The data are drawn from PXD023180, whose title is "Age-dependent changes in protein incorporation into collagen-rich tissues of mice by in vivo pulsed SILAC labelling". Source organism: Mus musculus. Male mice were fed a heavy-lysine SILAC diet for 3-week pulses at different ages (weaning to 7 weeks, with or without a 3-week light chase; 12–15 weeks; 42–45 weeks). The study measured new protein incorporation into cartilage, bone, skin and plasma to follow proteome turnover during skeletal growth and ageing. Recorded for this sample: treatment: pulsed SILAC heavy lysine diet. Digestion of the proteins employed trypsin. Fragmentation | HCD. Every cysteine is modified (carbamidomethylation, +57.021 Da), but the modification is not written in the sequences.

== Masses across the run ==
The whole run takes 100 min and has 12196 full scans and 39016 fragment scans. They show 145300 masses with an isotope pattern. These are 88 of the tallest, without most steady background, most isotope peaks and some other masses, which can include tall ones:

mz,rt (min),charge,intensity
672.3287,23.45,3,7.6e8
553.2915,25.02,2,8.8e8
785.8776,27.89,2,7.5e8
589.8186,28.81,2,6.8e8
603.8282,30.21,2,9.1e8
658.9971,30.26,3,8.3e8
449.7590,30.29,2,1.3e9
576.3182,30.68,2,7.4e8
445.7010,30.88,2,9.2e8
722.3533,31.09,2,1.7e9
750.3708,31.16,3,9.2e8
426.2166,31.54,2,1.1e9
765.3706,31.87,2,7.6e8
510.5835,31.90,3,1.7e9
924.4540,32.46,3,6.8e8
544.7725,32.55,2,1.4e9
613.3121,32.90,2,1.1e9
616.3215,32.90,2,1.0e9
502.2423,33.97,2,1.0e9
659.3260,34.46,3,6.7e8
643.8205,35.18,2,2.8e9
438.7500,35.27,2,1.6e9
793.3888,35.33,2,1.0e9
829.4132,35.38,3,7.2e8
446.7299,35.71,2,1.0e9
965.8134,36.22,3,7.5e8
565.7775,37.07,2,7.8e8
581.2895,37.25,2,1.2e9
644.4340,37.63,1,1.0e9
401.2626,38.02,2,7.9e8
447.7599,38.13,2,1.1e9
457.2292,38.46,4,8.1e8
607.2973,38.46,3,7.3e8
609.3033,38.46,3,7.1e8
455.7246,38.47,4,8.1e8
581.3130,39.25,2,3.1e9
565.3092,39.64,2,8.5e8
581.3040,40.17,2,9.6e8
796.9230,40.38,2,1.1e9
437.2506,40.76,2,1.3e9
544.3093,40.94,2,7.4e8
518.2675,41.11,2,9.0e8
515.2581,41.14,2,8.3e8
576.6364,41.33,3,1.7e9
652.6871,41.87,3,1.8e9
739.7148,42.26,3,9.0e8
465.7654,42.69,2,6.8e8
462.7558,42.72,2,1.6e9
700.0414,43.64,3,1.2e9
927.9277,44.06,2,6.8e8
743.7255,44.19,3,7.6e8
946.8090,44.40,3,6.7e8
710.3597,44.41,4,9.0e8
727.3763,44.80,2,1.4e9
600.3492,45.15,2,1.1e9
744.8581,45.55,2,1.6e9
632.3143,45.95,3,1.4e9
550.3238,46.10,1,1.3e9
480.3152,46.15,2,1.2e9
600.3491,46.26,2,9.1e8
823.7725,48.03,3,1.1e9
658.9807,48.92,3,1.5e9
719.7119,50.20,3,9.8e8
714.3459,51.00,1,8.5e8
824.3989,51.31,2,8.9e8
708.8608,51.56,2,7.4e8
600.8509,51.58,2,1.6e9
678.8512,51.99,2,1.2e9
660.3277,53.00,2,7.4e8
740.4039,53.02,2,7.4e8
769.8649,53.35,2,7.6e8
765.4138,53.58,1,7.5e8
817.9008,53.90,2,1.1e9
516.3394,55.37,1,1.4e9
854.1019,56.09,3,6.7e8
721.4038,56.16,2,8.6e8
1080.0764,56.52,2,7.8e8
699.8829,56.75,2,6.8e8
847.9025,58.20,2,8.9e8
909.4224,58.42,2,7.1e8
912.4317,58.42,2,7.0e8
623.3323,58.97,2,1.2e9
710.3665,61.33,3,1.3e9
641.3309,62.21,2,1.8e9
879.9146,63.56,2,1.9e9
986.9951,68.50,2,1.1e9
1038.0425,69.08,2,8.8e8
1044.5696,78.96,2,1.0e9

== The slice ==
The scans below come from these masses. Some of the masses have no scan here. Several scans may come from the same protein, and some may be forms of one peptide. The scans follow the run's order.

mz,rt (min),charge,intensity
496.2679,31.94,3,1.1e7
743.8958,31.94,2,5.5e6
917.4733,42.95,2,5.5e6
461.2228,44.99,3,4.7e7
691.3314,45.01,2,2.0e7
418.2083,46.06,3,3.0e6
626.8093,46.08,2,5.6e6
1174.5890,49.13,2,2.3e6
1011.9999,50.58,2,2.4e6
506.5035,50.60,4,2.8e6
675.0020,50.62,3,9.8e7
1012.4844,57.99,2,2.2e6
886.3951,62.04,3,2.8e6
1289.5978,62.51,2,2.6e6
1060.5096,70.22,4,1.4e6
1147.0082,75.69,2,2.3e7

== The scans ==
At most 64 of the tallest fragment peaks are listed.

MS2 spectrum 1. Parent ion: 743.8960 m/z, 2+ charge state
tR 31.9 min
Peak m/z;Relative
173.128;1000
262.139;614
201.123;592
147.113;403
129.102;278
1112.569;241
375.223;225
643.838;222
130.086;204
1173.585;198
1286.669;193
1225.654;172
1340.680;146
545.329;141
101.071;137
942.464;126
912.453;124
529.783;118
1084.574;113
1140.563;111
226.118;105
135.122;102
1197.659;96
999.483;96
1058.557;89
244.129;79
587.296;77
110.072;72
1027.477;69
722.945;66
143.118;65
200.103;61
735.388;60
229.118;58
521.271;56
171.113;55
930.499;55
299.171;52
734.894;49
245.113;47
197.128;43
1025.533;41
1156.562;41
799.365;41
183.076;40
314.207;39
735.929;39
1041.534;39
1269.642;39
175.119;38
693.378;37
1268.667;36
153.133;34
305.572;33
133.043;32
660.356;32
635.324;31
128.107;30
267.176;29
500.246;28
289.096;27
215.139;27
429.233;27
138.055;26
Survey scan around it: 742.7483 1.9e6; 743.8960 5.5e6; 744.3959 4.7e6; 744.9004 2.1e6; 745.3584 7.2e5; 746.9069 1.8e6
Peaks accounted for:
147.113  y1 +K
262.139  y2 +D
375.223  y3 +I
545.329  y5 +GI
660.356  y6 +D
930.499  y8 +NR
1058.557  y9 +Q
529.783  y9(2+)
1173.585  y10 +D
587.296  y10(2+)
1286.669  y11 +I
643.838  y11(2+)
693.378  y12(2+) +V
201.123  b2 +TV
314.207  b3 +I
429.233  b4 +D
942.464  b8
999.483  b9 +G
500.246  b9(2+)
1112.569  b10 +I
1225.654  b11 +I
1340.680  b12 +D
129.102  y1-18
130.086  y1-17
244.129  y2-18
245.113  y2-17
1041.534  y9-17
521.271  y9-17(2+)
1156.562  y10-17
1268.667  y11-18
1269.642  y11-17
635.324  y11-17(2+)
173.128  a2
1084.574  a10
1197.659  a11
734.894  precursor-18(2+)
735.388  precursor-17(2+)
143.118  GI-28 internal
171.113  GI internal
229.118  ID internal
101.071  immonium Q
Candidate sequences:
- TVIDQNRDGIIDK | very high

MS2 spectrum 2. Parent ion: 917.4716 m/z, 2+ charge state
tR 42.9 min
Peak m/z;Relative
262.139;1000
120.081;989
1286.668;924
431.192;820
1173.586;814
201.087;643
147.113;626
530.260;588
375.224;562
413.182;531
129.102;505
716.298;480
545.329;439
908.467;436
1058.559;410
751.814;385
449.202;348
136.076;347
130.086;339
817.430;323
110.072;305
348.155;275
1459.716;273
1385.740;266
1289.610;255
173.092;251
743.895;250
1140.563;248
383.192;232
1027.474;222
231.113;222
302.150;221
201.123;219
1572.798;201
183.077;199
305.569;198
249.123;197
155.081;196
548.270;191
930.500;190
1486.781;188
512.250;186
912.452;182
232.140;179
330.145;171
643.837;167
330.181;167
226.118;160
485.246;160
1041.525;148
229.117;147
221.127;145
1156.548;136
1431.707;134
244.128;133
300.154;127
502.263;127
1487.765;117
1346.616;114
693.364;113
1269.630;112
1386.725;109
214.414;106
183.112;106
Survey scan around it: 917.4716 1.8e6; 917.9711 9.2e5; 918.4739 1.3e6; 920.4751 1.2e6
Against scan 1, the neutral mass is about 347.15 Da heavier. Recurring here: scan 1's y2, y3, y5, y8, y9, y10, y11 and y11(2+). Shifted by that mass: scan 1's b2 to 548.270 (b5 here), b8 to 1289.610 (b11 here), b10 to 1459.716 (b13 here), b11 to 1572.798 (b14 here).
Peaks accounted for:
147.113  y1 +K
262.139  y2 +D
375.224  y3 +I
545.329  y5 +GI
930.500  y8 +NRD
1058.559  y9 +Q
1173.586  y10 +D
1286.668  y11 +I
643.837  y11(2+)
1385.740  y12 +V
1486.781  y13 +T
743.895  y13(2+)
817.430  y14(2+) +F
201.087  b2 +EA
348.155  b3 +F
449.202  b4 +T
548.270  b5 +V
1289.610  b11
1459.716  b13 +GI
1572.798  b14 +I
129.102  y1-18
130.086  y1-17
244.128  y2-18
1041.525  y9-17
1156.548  y10-17
183.077  b2-18
330.145  b3-18
431.192  b4-18
530.260  b5-18
173.092  a2
908.467  precursor-18(2+)
183.112  TV-18 internal
201.123  TV internal
221.127  FT-28 internal
229.117  ID internal
231.113  FT-18 internal
249.123  FT internal
120.081  immonium F
Candidate sequences:
- EAFTVIDQNRDGIIDK | very high

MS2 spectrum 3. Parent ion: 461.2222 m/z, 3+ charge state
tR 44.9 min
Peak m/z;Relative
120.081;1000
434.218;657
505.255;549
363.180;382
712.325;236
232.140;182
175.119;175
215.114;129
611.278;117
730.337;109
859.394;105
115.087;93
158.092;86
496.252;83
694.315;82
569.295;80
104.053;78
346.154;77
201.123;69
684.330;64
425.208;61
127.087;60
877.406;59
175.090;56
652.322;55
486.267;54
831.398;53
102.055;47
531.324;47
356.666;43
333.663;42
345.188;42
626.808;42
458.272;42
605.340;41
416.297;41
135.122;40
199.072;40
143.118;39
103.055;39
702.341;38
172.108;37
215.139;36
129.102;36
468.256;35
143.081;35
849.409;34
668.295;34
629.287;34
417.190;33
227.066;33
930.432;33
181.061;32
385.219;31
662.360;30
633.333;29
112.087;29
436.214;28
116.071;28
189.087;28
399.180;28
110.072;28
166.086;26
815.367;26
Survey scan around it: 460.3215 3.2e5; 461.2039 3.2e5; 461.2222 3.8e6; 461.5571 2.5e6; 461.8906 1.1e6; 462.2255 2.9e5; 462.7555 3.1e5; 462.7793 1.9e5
Peaks accounted for:
175.119  y1 +R
232.140  y2 +G
363.180  y3 +M
434.218  y4 +A
505.255  y5 +A
652.322  y6 +F
569.295  y10(2+)
626.808  y11(2+) +D
629.287  b5
730.337  b6 +T
877.406  b7 +F
158.092  y1-17
215.114  y2-17
346.154  y3-17
417.190  y4-17
227.066  b2-18
496.252  b4-18
611.278  b5-18
712.325  b6-18
356.666  b6-18(2+)
859.394  b7-18
930.432  b8-18
102.055  a1
702.341  a6
849.409  a7
115.087  AA-28 internal
143.081  AA internal
385.219  DLR internal
486.267  LRDT internal
104.053  immonium M
112.087  immonium R-17
120.081  immonium F
Candidate sequences:
- EDLRDTFAAMGR | very high

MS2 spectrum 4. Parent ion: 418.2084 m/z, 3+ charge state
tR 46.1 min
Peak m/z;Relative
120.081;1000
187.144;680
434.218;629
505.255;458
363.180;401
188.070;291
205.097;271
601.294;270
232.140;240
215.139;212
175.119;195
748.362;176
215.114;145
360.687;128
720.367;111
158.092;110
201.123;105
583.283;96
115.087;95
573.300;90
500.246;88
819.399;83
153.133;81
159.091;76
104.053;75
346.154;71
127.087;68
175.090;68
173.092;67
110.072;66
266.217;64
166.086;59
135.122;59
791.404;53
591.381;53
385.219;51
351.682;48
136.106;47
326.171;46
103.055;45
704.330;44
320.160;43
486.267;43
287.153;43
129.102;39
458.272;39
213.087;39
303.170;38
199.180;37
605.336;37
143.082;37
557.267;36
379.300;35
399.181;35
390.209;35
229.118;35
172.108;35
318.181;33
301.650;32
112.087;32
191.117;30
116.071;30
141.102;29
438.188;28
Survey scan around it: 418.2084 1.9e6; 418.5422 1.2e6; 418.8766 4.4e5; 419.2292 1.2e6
Compared with scan 3, this peptide measures about 129.04 Da lighter. Recurring here: that scan's y1, y2, y3, y4 and y5. Moved by the same mass: that scan's b5 to 500.246 (b4 here), b6 to 601.294 (b5 here), b7 to 748.362 (b6 here).
Peaks accounted for:
175.119  y1 +R
232.140  y2 +G
363.180  y3 +M
434.218  y4 +A
505.255  y5 +A
229.118  b2 +DL
385.219  b3 +R
500.246  b4 +D
601.294  b5 +T
748.362  b6 +F
819.399  b7 +A
158.092  y1-17
215.114  y2-17
346.154  y3-17
583.283  b5-18
201.123  a2
573.300  a5
720.367  a6
791.404  a7
115.087  AA-28 internal
143.082  AA internal
320.160  TFA internal
486.267  LRDT internal
104.053  immonium M
112.087  immonium R-17
120.081  immonium F
Candidate sequences:
- DLRDTFAAMGR | very high

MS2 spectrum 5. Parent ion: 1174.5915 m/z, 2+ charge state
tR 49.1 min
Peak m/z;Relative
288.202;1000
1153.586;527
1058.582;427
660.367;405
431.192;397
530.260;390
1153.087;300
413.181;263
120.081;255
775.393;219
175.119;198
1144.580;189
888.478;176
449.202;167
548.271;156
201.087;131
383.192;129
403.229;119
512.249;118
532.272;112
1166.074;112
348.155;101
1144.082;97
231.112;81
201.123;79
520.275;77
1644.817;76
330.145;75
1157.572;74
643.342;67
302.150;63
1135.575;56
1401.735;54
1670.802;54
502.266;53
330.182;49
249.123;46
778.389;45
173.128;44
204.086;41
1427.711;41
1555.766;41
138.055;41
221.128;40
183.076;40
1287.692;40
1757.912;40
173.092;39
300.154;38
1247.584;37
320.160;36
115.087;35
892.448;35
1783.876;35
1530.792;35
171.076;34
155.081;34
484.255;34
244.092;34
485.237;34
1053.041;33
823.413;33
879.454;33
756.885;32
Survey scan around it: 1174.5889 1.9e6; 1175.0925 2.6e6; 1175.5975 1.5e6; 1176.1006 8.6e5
Against scan 2, this peptide measures about 514.24 Da heavier. Shared peaks include that scan's b2, b3, b4 and b5.
Peaks accounted for:
175.119  y1 +R
288.202  y2 +L
403.229  y3 +D
532.272  y4 +E
660.367  y5 +K
775.393  y6 +D
888.478  y7 +I
1058.582  y9 +GI
201.087  b2 +EA
348.155  b3 +F
449.202  b4 +T
548.271  b5 +V
1427.711  y12-17
1783.876  y15-17
892.448  y15-17(2+)
183.076  b2-18
330.145  b3-18
431.192  b4-18
530.260  b5-18
643.342  b6-18
1555.766  b14-18
778.389  b14-18(2+)
1670.802  b15-18
173.092  a2
320.160  a3
520.275  a5
1166.074  precursor-17(2+)
173.128  TV-28 internal
201.123  TV internal
221.128  FT-28 internal
231.112  FT-18 internal
244.092  DQ internal
249.123  FT internal
120.081  immonium F
Candidate sequences:
- EAFTVIDQNR(cit)DGIIDKEDLR | low
- EAFTVIDQN(deam)RDGIIDKEDLR | very low
- EAFTVIDQ(deam)NRDGIIDKEDLR | very low
The fragments leave the site open.

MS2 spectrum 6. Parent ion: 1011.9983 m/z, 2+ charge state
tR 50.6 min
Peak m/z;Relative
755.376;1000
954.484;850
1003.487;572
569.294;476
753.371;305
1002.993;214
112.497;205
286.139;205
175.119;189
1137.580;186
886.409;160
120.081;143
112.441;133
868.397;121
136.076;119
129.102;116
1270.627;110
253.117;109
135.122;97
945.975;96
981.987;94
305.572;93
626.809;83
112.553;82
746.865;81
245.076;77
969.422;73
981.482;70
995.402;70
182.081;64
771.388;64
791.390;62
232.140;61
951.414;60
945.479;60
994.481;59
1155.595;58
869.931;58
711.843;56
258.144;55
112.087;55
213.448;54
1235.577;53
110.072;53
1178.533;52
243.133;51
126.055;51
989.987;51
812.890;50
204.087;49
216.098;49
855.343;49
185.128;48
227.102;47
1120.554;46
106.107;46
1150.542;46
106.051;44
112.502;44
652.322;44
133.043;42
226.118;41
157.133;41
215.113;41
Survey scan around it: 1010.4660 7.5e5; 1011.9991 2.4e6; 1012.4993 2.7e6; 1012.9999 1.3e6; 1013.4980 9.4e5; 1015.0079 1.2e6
Relative to scan 3, this peptide measures about 641.34 Da heavier. Recurring here: that scan's y1, y2, y6, y10(2+) and y11(2+). Moved by the same mass: scan 3's b5 to 1270.627 (b11 here).
Peaks accounted for:
175.119  y1 +R
232.140  y2 +G
652.322  y6
753.371  y7 +T
868.397  y8 +D
1137.580  y10 +LR
569.294  y10(2+)
626.809  y11(2+) +D
755.376  y13(2+) +KE
812.890  y14(2+) +D
954.484  y17(2+) +GII
286.139  b3 +DGI
771.388  b7
886.409  b8 +D
1155.595  b10 +LR
1270.627  b11 +D
215.113  y2-17
1120.554  y10-17
1235.577  y11-17
746.865  y13-17(2+)
945.479  y17-18(2+)
945.975  y17-17(2+)
981.482  b9-18
258.144  a3
1002.993  precursor-18(2+)
1003.487  precursor-17(2+)
245.076  ED internal
112.087  immonium R-17
120.081  immonium F
Candidate sequences:
- DGIIDKEDLRDTFAAMGR | very high

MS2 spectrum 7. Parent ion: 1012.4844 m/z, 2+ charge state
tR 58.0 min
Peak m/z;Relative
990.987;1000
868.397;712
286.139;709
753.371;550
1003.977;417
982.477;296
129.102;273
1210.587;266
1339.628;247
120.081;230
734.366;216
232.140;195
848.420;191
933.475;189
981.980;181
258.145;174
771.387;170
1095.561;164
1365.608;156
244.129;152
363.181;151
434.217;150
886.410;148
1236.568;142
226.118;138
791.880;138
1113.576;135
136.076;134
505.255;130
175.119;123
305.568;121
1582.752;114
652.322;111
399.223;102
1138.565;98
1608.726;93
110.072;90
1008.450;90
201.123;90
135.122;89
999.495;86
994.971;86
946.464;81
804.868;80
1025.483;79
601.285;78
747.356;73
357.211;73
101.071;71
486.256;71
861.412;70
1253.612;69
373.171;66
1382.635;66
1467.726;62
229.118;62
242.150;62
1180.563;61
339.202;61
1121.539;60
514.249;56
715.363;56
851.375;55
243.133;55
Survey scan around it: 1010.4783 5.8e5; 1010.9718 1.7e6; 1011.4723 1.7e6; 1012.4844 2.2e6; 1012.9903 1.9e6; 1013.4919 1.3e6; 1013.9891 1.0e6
Relative to scan 6, the neutral mass is about 0.97 Da heavier. Recurring here: scan 6's b3, b7, b8, y1, y2, y6, y7 and y8. Moved by the same mass: that scan's y10 to 1138.565.
Peaks accounted for:
175.119  y1 +R
232.140  y2 +G
363.181  y3 +M
434.217  y4 +A
505.255  y5 +A
652.322  y6 +F
753.371  y7 +T
868.397  y8 +D
1025.483  y9 +R(cit)
1138.565  y10 +L
1382.635  y12 +ED
286.139  b3 +DGI
399.223  b4 +I
514.249  b5 +D
771.387  b7 +KE
886.410  b8 +D
999.495  b9 +L
851.375  y8-17
1008.450  y9-17
1121.539  y10-17
1236.568  y11-17
1365.608  y12-17
747.356  y13-17(2+)
1608.726  y14-17
804.868  y14-17(2+)
861.412  y15-17(2+)
946.464  y17-17(2+)
982.477  b9-17
258.145  a3
486.256  a5
1003.977  precursor-17(2+)
201.123  ID-28 internal
229.118  ID internal
244.129  DK internal
357.211  IDK internal
373.171  DKE internal
120.081  immonium F
Candidate sequences:
- DGIIDKEDLR(cit)DTFAAMGR | high

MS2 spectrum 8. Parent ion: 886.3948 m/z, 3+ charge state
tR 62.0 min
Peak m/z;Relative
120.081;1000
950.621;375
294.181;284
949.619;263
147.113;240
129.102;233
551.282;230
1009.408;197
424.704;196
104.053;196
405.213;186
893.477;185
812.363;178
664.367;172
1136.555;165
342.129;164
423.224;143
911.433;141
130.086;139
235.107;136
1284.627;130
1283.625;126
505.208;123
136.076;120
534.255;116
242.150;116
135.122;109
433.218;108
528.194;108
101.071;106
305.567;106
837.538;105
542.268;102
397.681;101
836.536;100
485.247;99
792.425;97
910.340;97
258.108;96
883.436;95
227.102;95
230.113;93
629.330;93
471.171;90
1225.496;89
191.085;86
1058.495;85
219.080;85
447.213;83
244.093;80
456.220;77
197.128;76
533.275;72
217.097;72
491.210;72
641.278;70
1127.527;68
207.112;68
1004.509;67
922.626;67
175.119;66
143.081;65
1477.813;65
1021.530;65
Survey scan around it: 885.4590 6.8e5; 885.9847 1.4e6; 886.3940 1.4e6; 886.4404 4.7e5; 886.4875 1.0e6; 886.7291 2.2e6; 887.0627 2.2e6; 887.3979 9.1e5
Peaks accounted for:
147.113  y1 +K
294.181  y2 +F
423.224  y3 +E
551.282  y4 +Q
664.367  y5 +I
792.425  y6 +Q
893.477  y7 +T
1021.530  y8 +Q
1136.555  y9 +D
1283.625  y10 +F
485.247  b5
542.268  b6 +G
910.340  b9 +S(ph)SN
1009.408  b10 +V
505.208  b10(2+)
129.102  y1-18
130.086  y1-17
405.213  y3-18
533.275  y4-18
534.255  y4-17
1004.509  y8-17
812.363  b9-98
911.433  b10-98
456.220  b10-98(2+)
1058.495  b11-98
1225.496  b12-18
191.085  SM-28 internal
207.112  FS-28 internal
217.097  FS-18 internal
219.080  SM internal
230.113  QT internal
235.107  FS internal
242.150  QI internal
244.093  DQ internal
258.108  QE internal
101.071  immonium Q
104.053  immonium M
120.081  immonium F
1284.627  y10 M+1
Candidate sequences:
- RAGAEGS(ph)SNVFSMFDQTQIQEFK | moderate
- RAGAEGSS(ph)NVFSMFDQTQIQEFK | very low
The fragments leave the site open.

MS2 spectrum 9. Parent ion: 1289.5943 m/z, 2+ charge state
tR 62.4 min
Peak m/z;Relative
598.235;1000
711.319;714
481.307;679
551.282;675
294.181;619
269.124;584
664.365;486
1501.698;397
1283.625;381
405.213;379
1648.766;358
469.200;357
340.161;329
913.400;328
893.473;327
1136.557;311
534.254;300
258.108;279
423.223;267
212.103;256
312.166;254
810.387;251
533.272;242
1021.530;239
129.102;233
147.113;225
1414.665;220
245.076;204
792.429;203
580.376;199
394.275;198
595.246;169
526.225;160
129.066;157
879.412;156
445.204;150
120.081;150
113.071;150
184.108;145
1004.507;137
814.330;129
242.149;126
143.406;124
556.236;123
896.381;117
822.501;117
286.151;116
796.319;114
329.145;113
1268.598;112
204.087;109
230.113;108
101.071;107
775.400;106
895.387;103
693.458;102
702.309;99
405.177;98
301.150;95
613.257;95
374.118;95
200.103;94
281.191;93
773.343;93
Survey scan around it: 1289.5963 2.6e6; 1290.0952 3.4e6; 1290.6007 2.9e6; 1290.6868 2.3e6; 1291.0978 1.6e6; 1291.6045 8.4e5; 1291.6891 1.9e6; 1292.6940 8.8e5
Peaks accounted for:
147.113  y1 +K
294.181  y2 +F
423.223  y3 +E
551.282  y4 +Q
664.365  y5 +I
792.429  y6 +Q
893.473  y7 +T
1021.530  y8 +Q
1136.557  y9 +D
1283.625  y10 +F
1414.665  y11 +M
1501.698  y12 +S
1648.766  y13 +F
286.151  b3 +R(cit)AG
129.102  y1-18
405.213  y3-18
533.272  y4-18
534.254  y4-17
775.400  y6-17
1004.507  y8-17
212.103  b2-17
269.124  b3-17
340.161  b4-17
469.200  b5-17
526.225  b6-17
613.257  b7-17
814.330  b9-17
913.400  b10-17
129.066  AG internal
200.103  AGA internal
230.113  QT internal
242.149  QI internal
258.108  QE internal
301.150  SNV internal
329.145  AGAE internal
405.177  QEF internal
101.071  immonium Q
120.081  immonium F
Candidate sequences:
- R(cit)AGAEGSSNVFSMFDQTQIQEFK | high

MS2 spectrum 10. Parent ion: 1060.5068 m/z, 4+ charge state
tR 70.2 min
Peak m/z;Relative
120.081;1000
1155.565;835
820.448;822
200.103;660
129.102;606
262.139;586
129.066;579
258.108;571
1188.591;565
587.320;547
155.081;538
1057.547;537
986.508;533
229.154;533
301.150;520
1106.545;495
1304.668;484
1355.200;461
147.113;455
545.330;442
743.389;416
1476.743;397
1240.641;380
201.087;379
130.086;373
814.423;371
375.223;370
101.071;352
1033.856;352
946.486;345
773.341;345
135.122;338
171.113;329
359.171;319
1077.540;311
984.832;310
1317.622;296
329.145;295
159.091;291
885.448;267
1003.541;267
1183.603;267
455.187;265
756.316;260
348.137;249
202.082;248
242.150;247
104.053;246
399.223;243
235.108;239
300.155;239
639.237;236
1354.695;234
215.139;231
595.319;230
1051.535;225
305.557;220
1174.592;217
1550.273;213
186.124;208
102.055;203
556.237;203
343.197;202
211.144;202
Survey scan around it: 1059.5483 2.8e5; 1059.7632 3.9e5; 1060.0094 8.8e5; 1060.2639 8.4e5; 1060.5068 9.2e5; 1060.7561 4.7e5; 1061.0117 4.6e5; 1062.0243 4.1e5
Peaks accounted for:
147.113  y1 +K
262.139  y2 +D
375.223  y3 +I
545.330  y5 +GI
1174.592  y10
1240.641  y21(2+)
1304.668  y22(2+) +Q
1355.200  y23(2+) +T
946.486  y24(3+) +Q
1476.743  y25(2+) +D
984.832  y25(3+)
1550.273  y26(2+) +F
1033.856  y26(3+)
1077.540  y27(3+) +M
1106.545  y28(3+) +S
1155.565  y29(3+) +F
1188.591  y30(3+) +V
129.066  b2 +AG
200.103  b3 +A
329.145  b4 +E
773.341  b9
129.102  y1-18
130.086  y1-17
455.187  b6-18
756.316  b9-17
101.071  a2
301.150  a4
171.113  GI internal
201.087  AE internal
202.082  SN internal
235.108  FS internal
242.150  QI internal
258.108  QE internal
343.197  TQI internal
399.223  DGII internal
102.055  immonium E
104.053  immonium M
120.081  immonium F
Candidate sequences:
- AGAEGSSNVFSMFDQTQIQEFKEAFTVIDQN(deam)RDGIIDK as its M+2 isotope | very low
- AGAEGSSNVFSMFDQTQ(deam)IQEFKEAFTVIDQNRDGIIDK as its M+2 isotope | very low
- AGAEGSSNVFSMFDQTQIQ(deam)EFKEAFTVIDQNRDGIIDK as its M+2 isotope | very low
- AGAEGSSNVFSMFDQTQIQEFKEAFTVIDQ(deam)NRDGIIDK as its M+2 isotope | very low

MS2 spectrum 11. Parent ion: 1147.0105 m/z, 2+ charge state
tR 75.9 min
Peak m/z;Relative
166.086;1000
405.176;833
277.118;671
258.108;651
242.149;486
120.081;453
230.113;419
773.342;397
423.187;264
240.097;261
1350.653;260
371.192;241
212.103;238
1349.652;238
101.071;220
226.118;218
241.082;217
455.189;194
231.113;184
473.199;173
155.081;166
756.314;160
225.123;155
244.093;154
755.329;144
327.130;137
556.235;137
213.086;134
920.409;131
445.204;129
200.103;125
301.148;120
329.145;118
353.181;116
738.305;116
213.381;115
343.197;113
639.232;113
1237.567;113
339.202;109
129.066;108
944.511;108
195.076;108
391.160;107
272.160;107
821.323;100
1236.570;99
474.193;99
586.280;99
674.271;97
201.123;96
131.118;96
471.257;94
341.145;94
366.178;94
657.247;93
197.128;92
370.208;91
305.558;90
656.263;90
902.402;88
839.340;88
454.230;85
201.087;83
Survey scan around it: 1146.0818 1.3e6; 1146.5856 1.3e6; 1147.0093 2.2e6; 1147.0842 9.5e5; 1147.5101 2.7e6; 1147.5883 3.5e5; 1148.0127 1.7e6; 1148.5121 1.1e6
Peaks accounted for:
166.086  y1 +F
423.187  y3 +QE
129.066  b2 +AG
200.103  b3 +A
329.145  b4 +E
473.199  b6 +GS
674.271  b8 +SN
773.342  b9 +V
920.409  b10 +F
277.118  y2-18
405.176  y3-18
455.189  b6-18
656.263  b8-18
657.247  b8-17
755.329  b9-18
756.314  b9-17
902.402  b10-18
101.071  a2
301.148  a4
445.204  a6
201.087  AE internal
212.103  QT-18 internal
230.113  QT internal
240.097  QE-18 internal
242.149  QI internal
244.093  DQ internal
258.108  QE internal
343.197  TQI internal
353.181  IQE-18 internal
370.208  QIQ internal
371.192  IQE internal
391.160  FDQ internal
471.257  QTQI internal
120.081  immonium F
Candidate sequences:
- AGAEGSSNVFSMFDQTQIQEF | high

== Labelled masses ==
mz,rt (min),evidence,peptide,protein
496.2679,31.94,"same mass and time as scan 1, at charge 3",TVIDQNRDGIIDK,Myl11
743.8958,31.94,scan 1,TVIDQNRDGIIDK,Myl11
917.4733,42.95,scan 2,EAFTVIDQNRDGIIDK,Myl11
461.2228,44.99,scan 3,EDLRDTFAAMGR,Myl11
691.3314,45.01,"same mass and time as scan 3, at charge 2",EDLRDTFAAMGR,Myl11
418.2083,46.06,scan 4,DLRDTFAAMGR,Myl11
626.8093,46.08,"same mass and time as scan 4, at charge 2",DLRDTFAAMGR,Myl11
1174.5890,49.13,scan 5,EAFTVIDQNR(cit)DGIIDKEDLR (site uncertain),Myl11
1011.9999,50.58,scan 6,DGIIDKEDLRDTFAAMGR,Myl11
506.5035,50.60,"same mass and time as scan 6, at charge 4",DGIIDKEDLRDTFAAMGR,Myl11
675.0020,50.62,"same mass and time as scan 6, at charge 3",DGIIDKEDLRDTFAAMGR,Myl11
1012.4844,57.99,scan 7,DGIIDKEDLR(cit)DTFAAMGR,Myl11
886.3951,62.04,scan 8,RAGAEGS(ph)SNVFSMFDQTQIQEFK (site uncertain),Myl11
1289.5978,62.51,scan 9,R(cit)AGAEGSSNVFSMFDQTQIQEFK,Myl11
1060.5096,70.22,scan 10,AGAEGSSNVFSMFDQTQIQEFKEAFTVIDQN(deam)RDGIIDK as its M+2 isotope (only a guess),"Myl11, if the peptide is right"
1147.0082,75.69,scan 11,AGAEGSSNVFSMFDQTQIQEF,Myl11

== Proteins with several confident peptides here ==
- Scans 1, 2, 3, 4, 5, 6, 7, 8, 9 and 11: 8 peptides of Myosin regulatory light chain 11 (Myl11, P97457). These scans cover residues 9-59 of its 169 residues. Scan 10 may belong here too.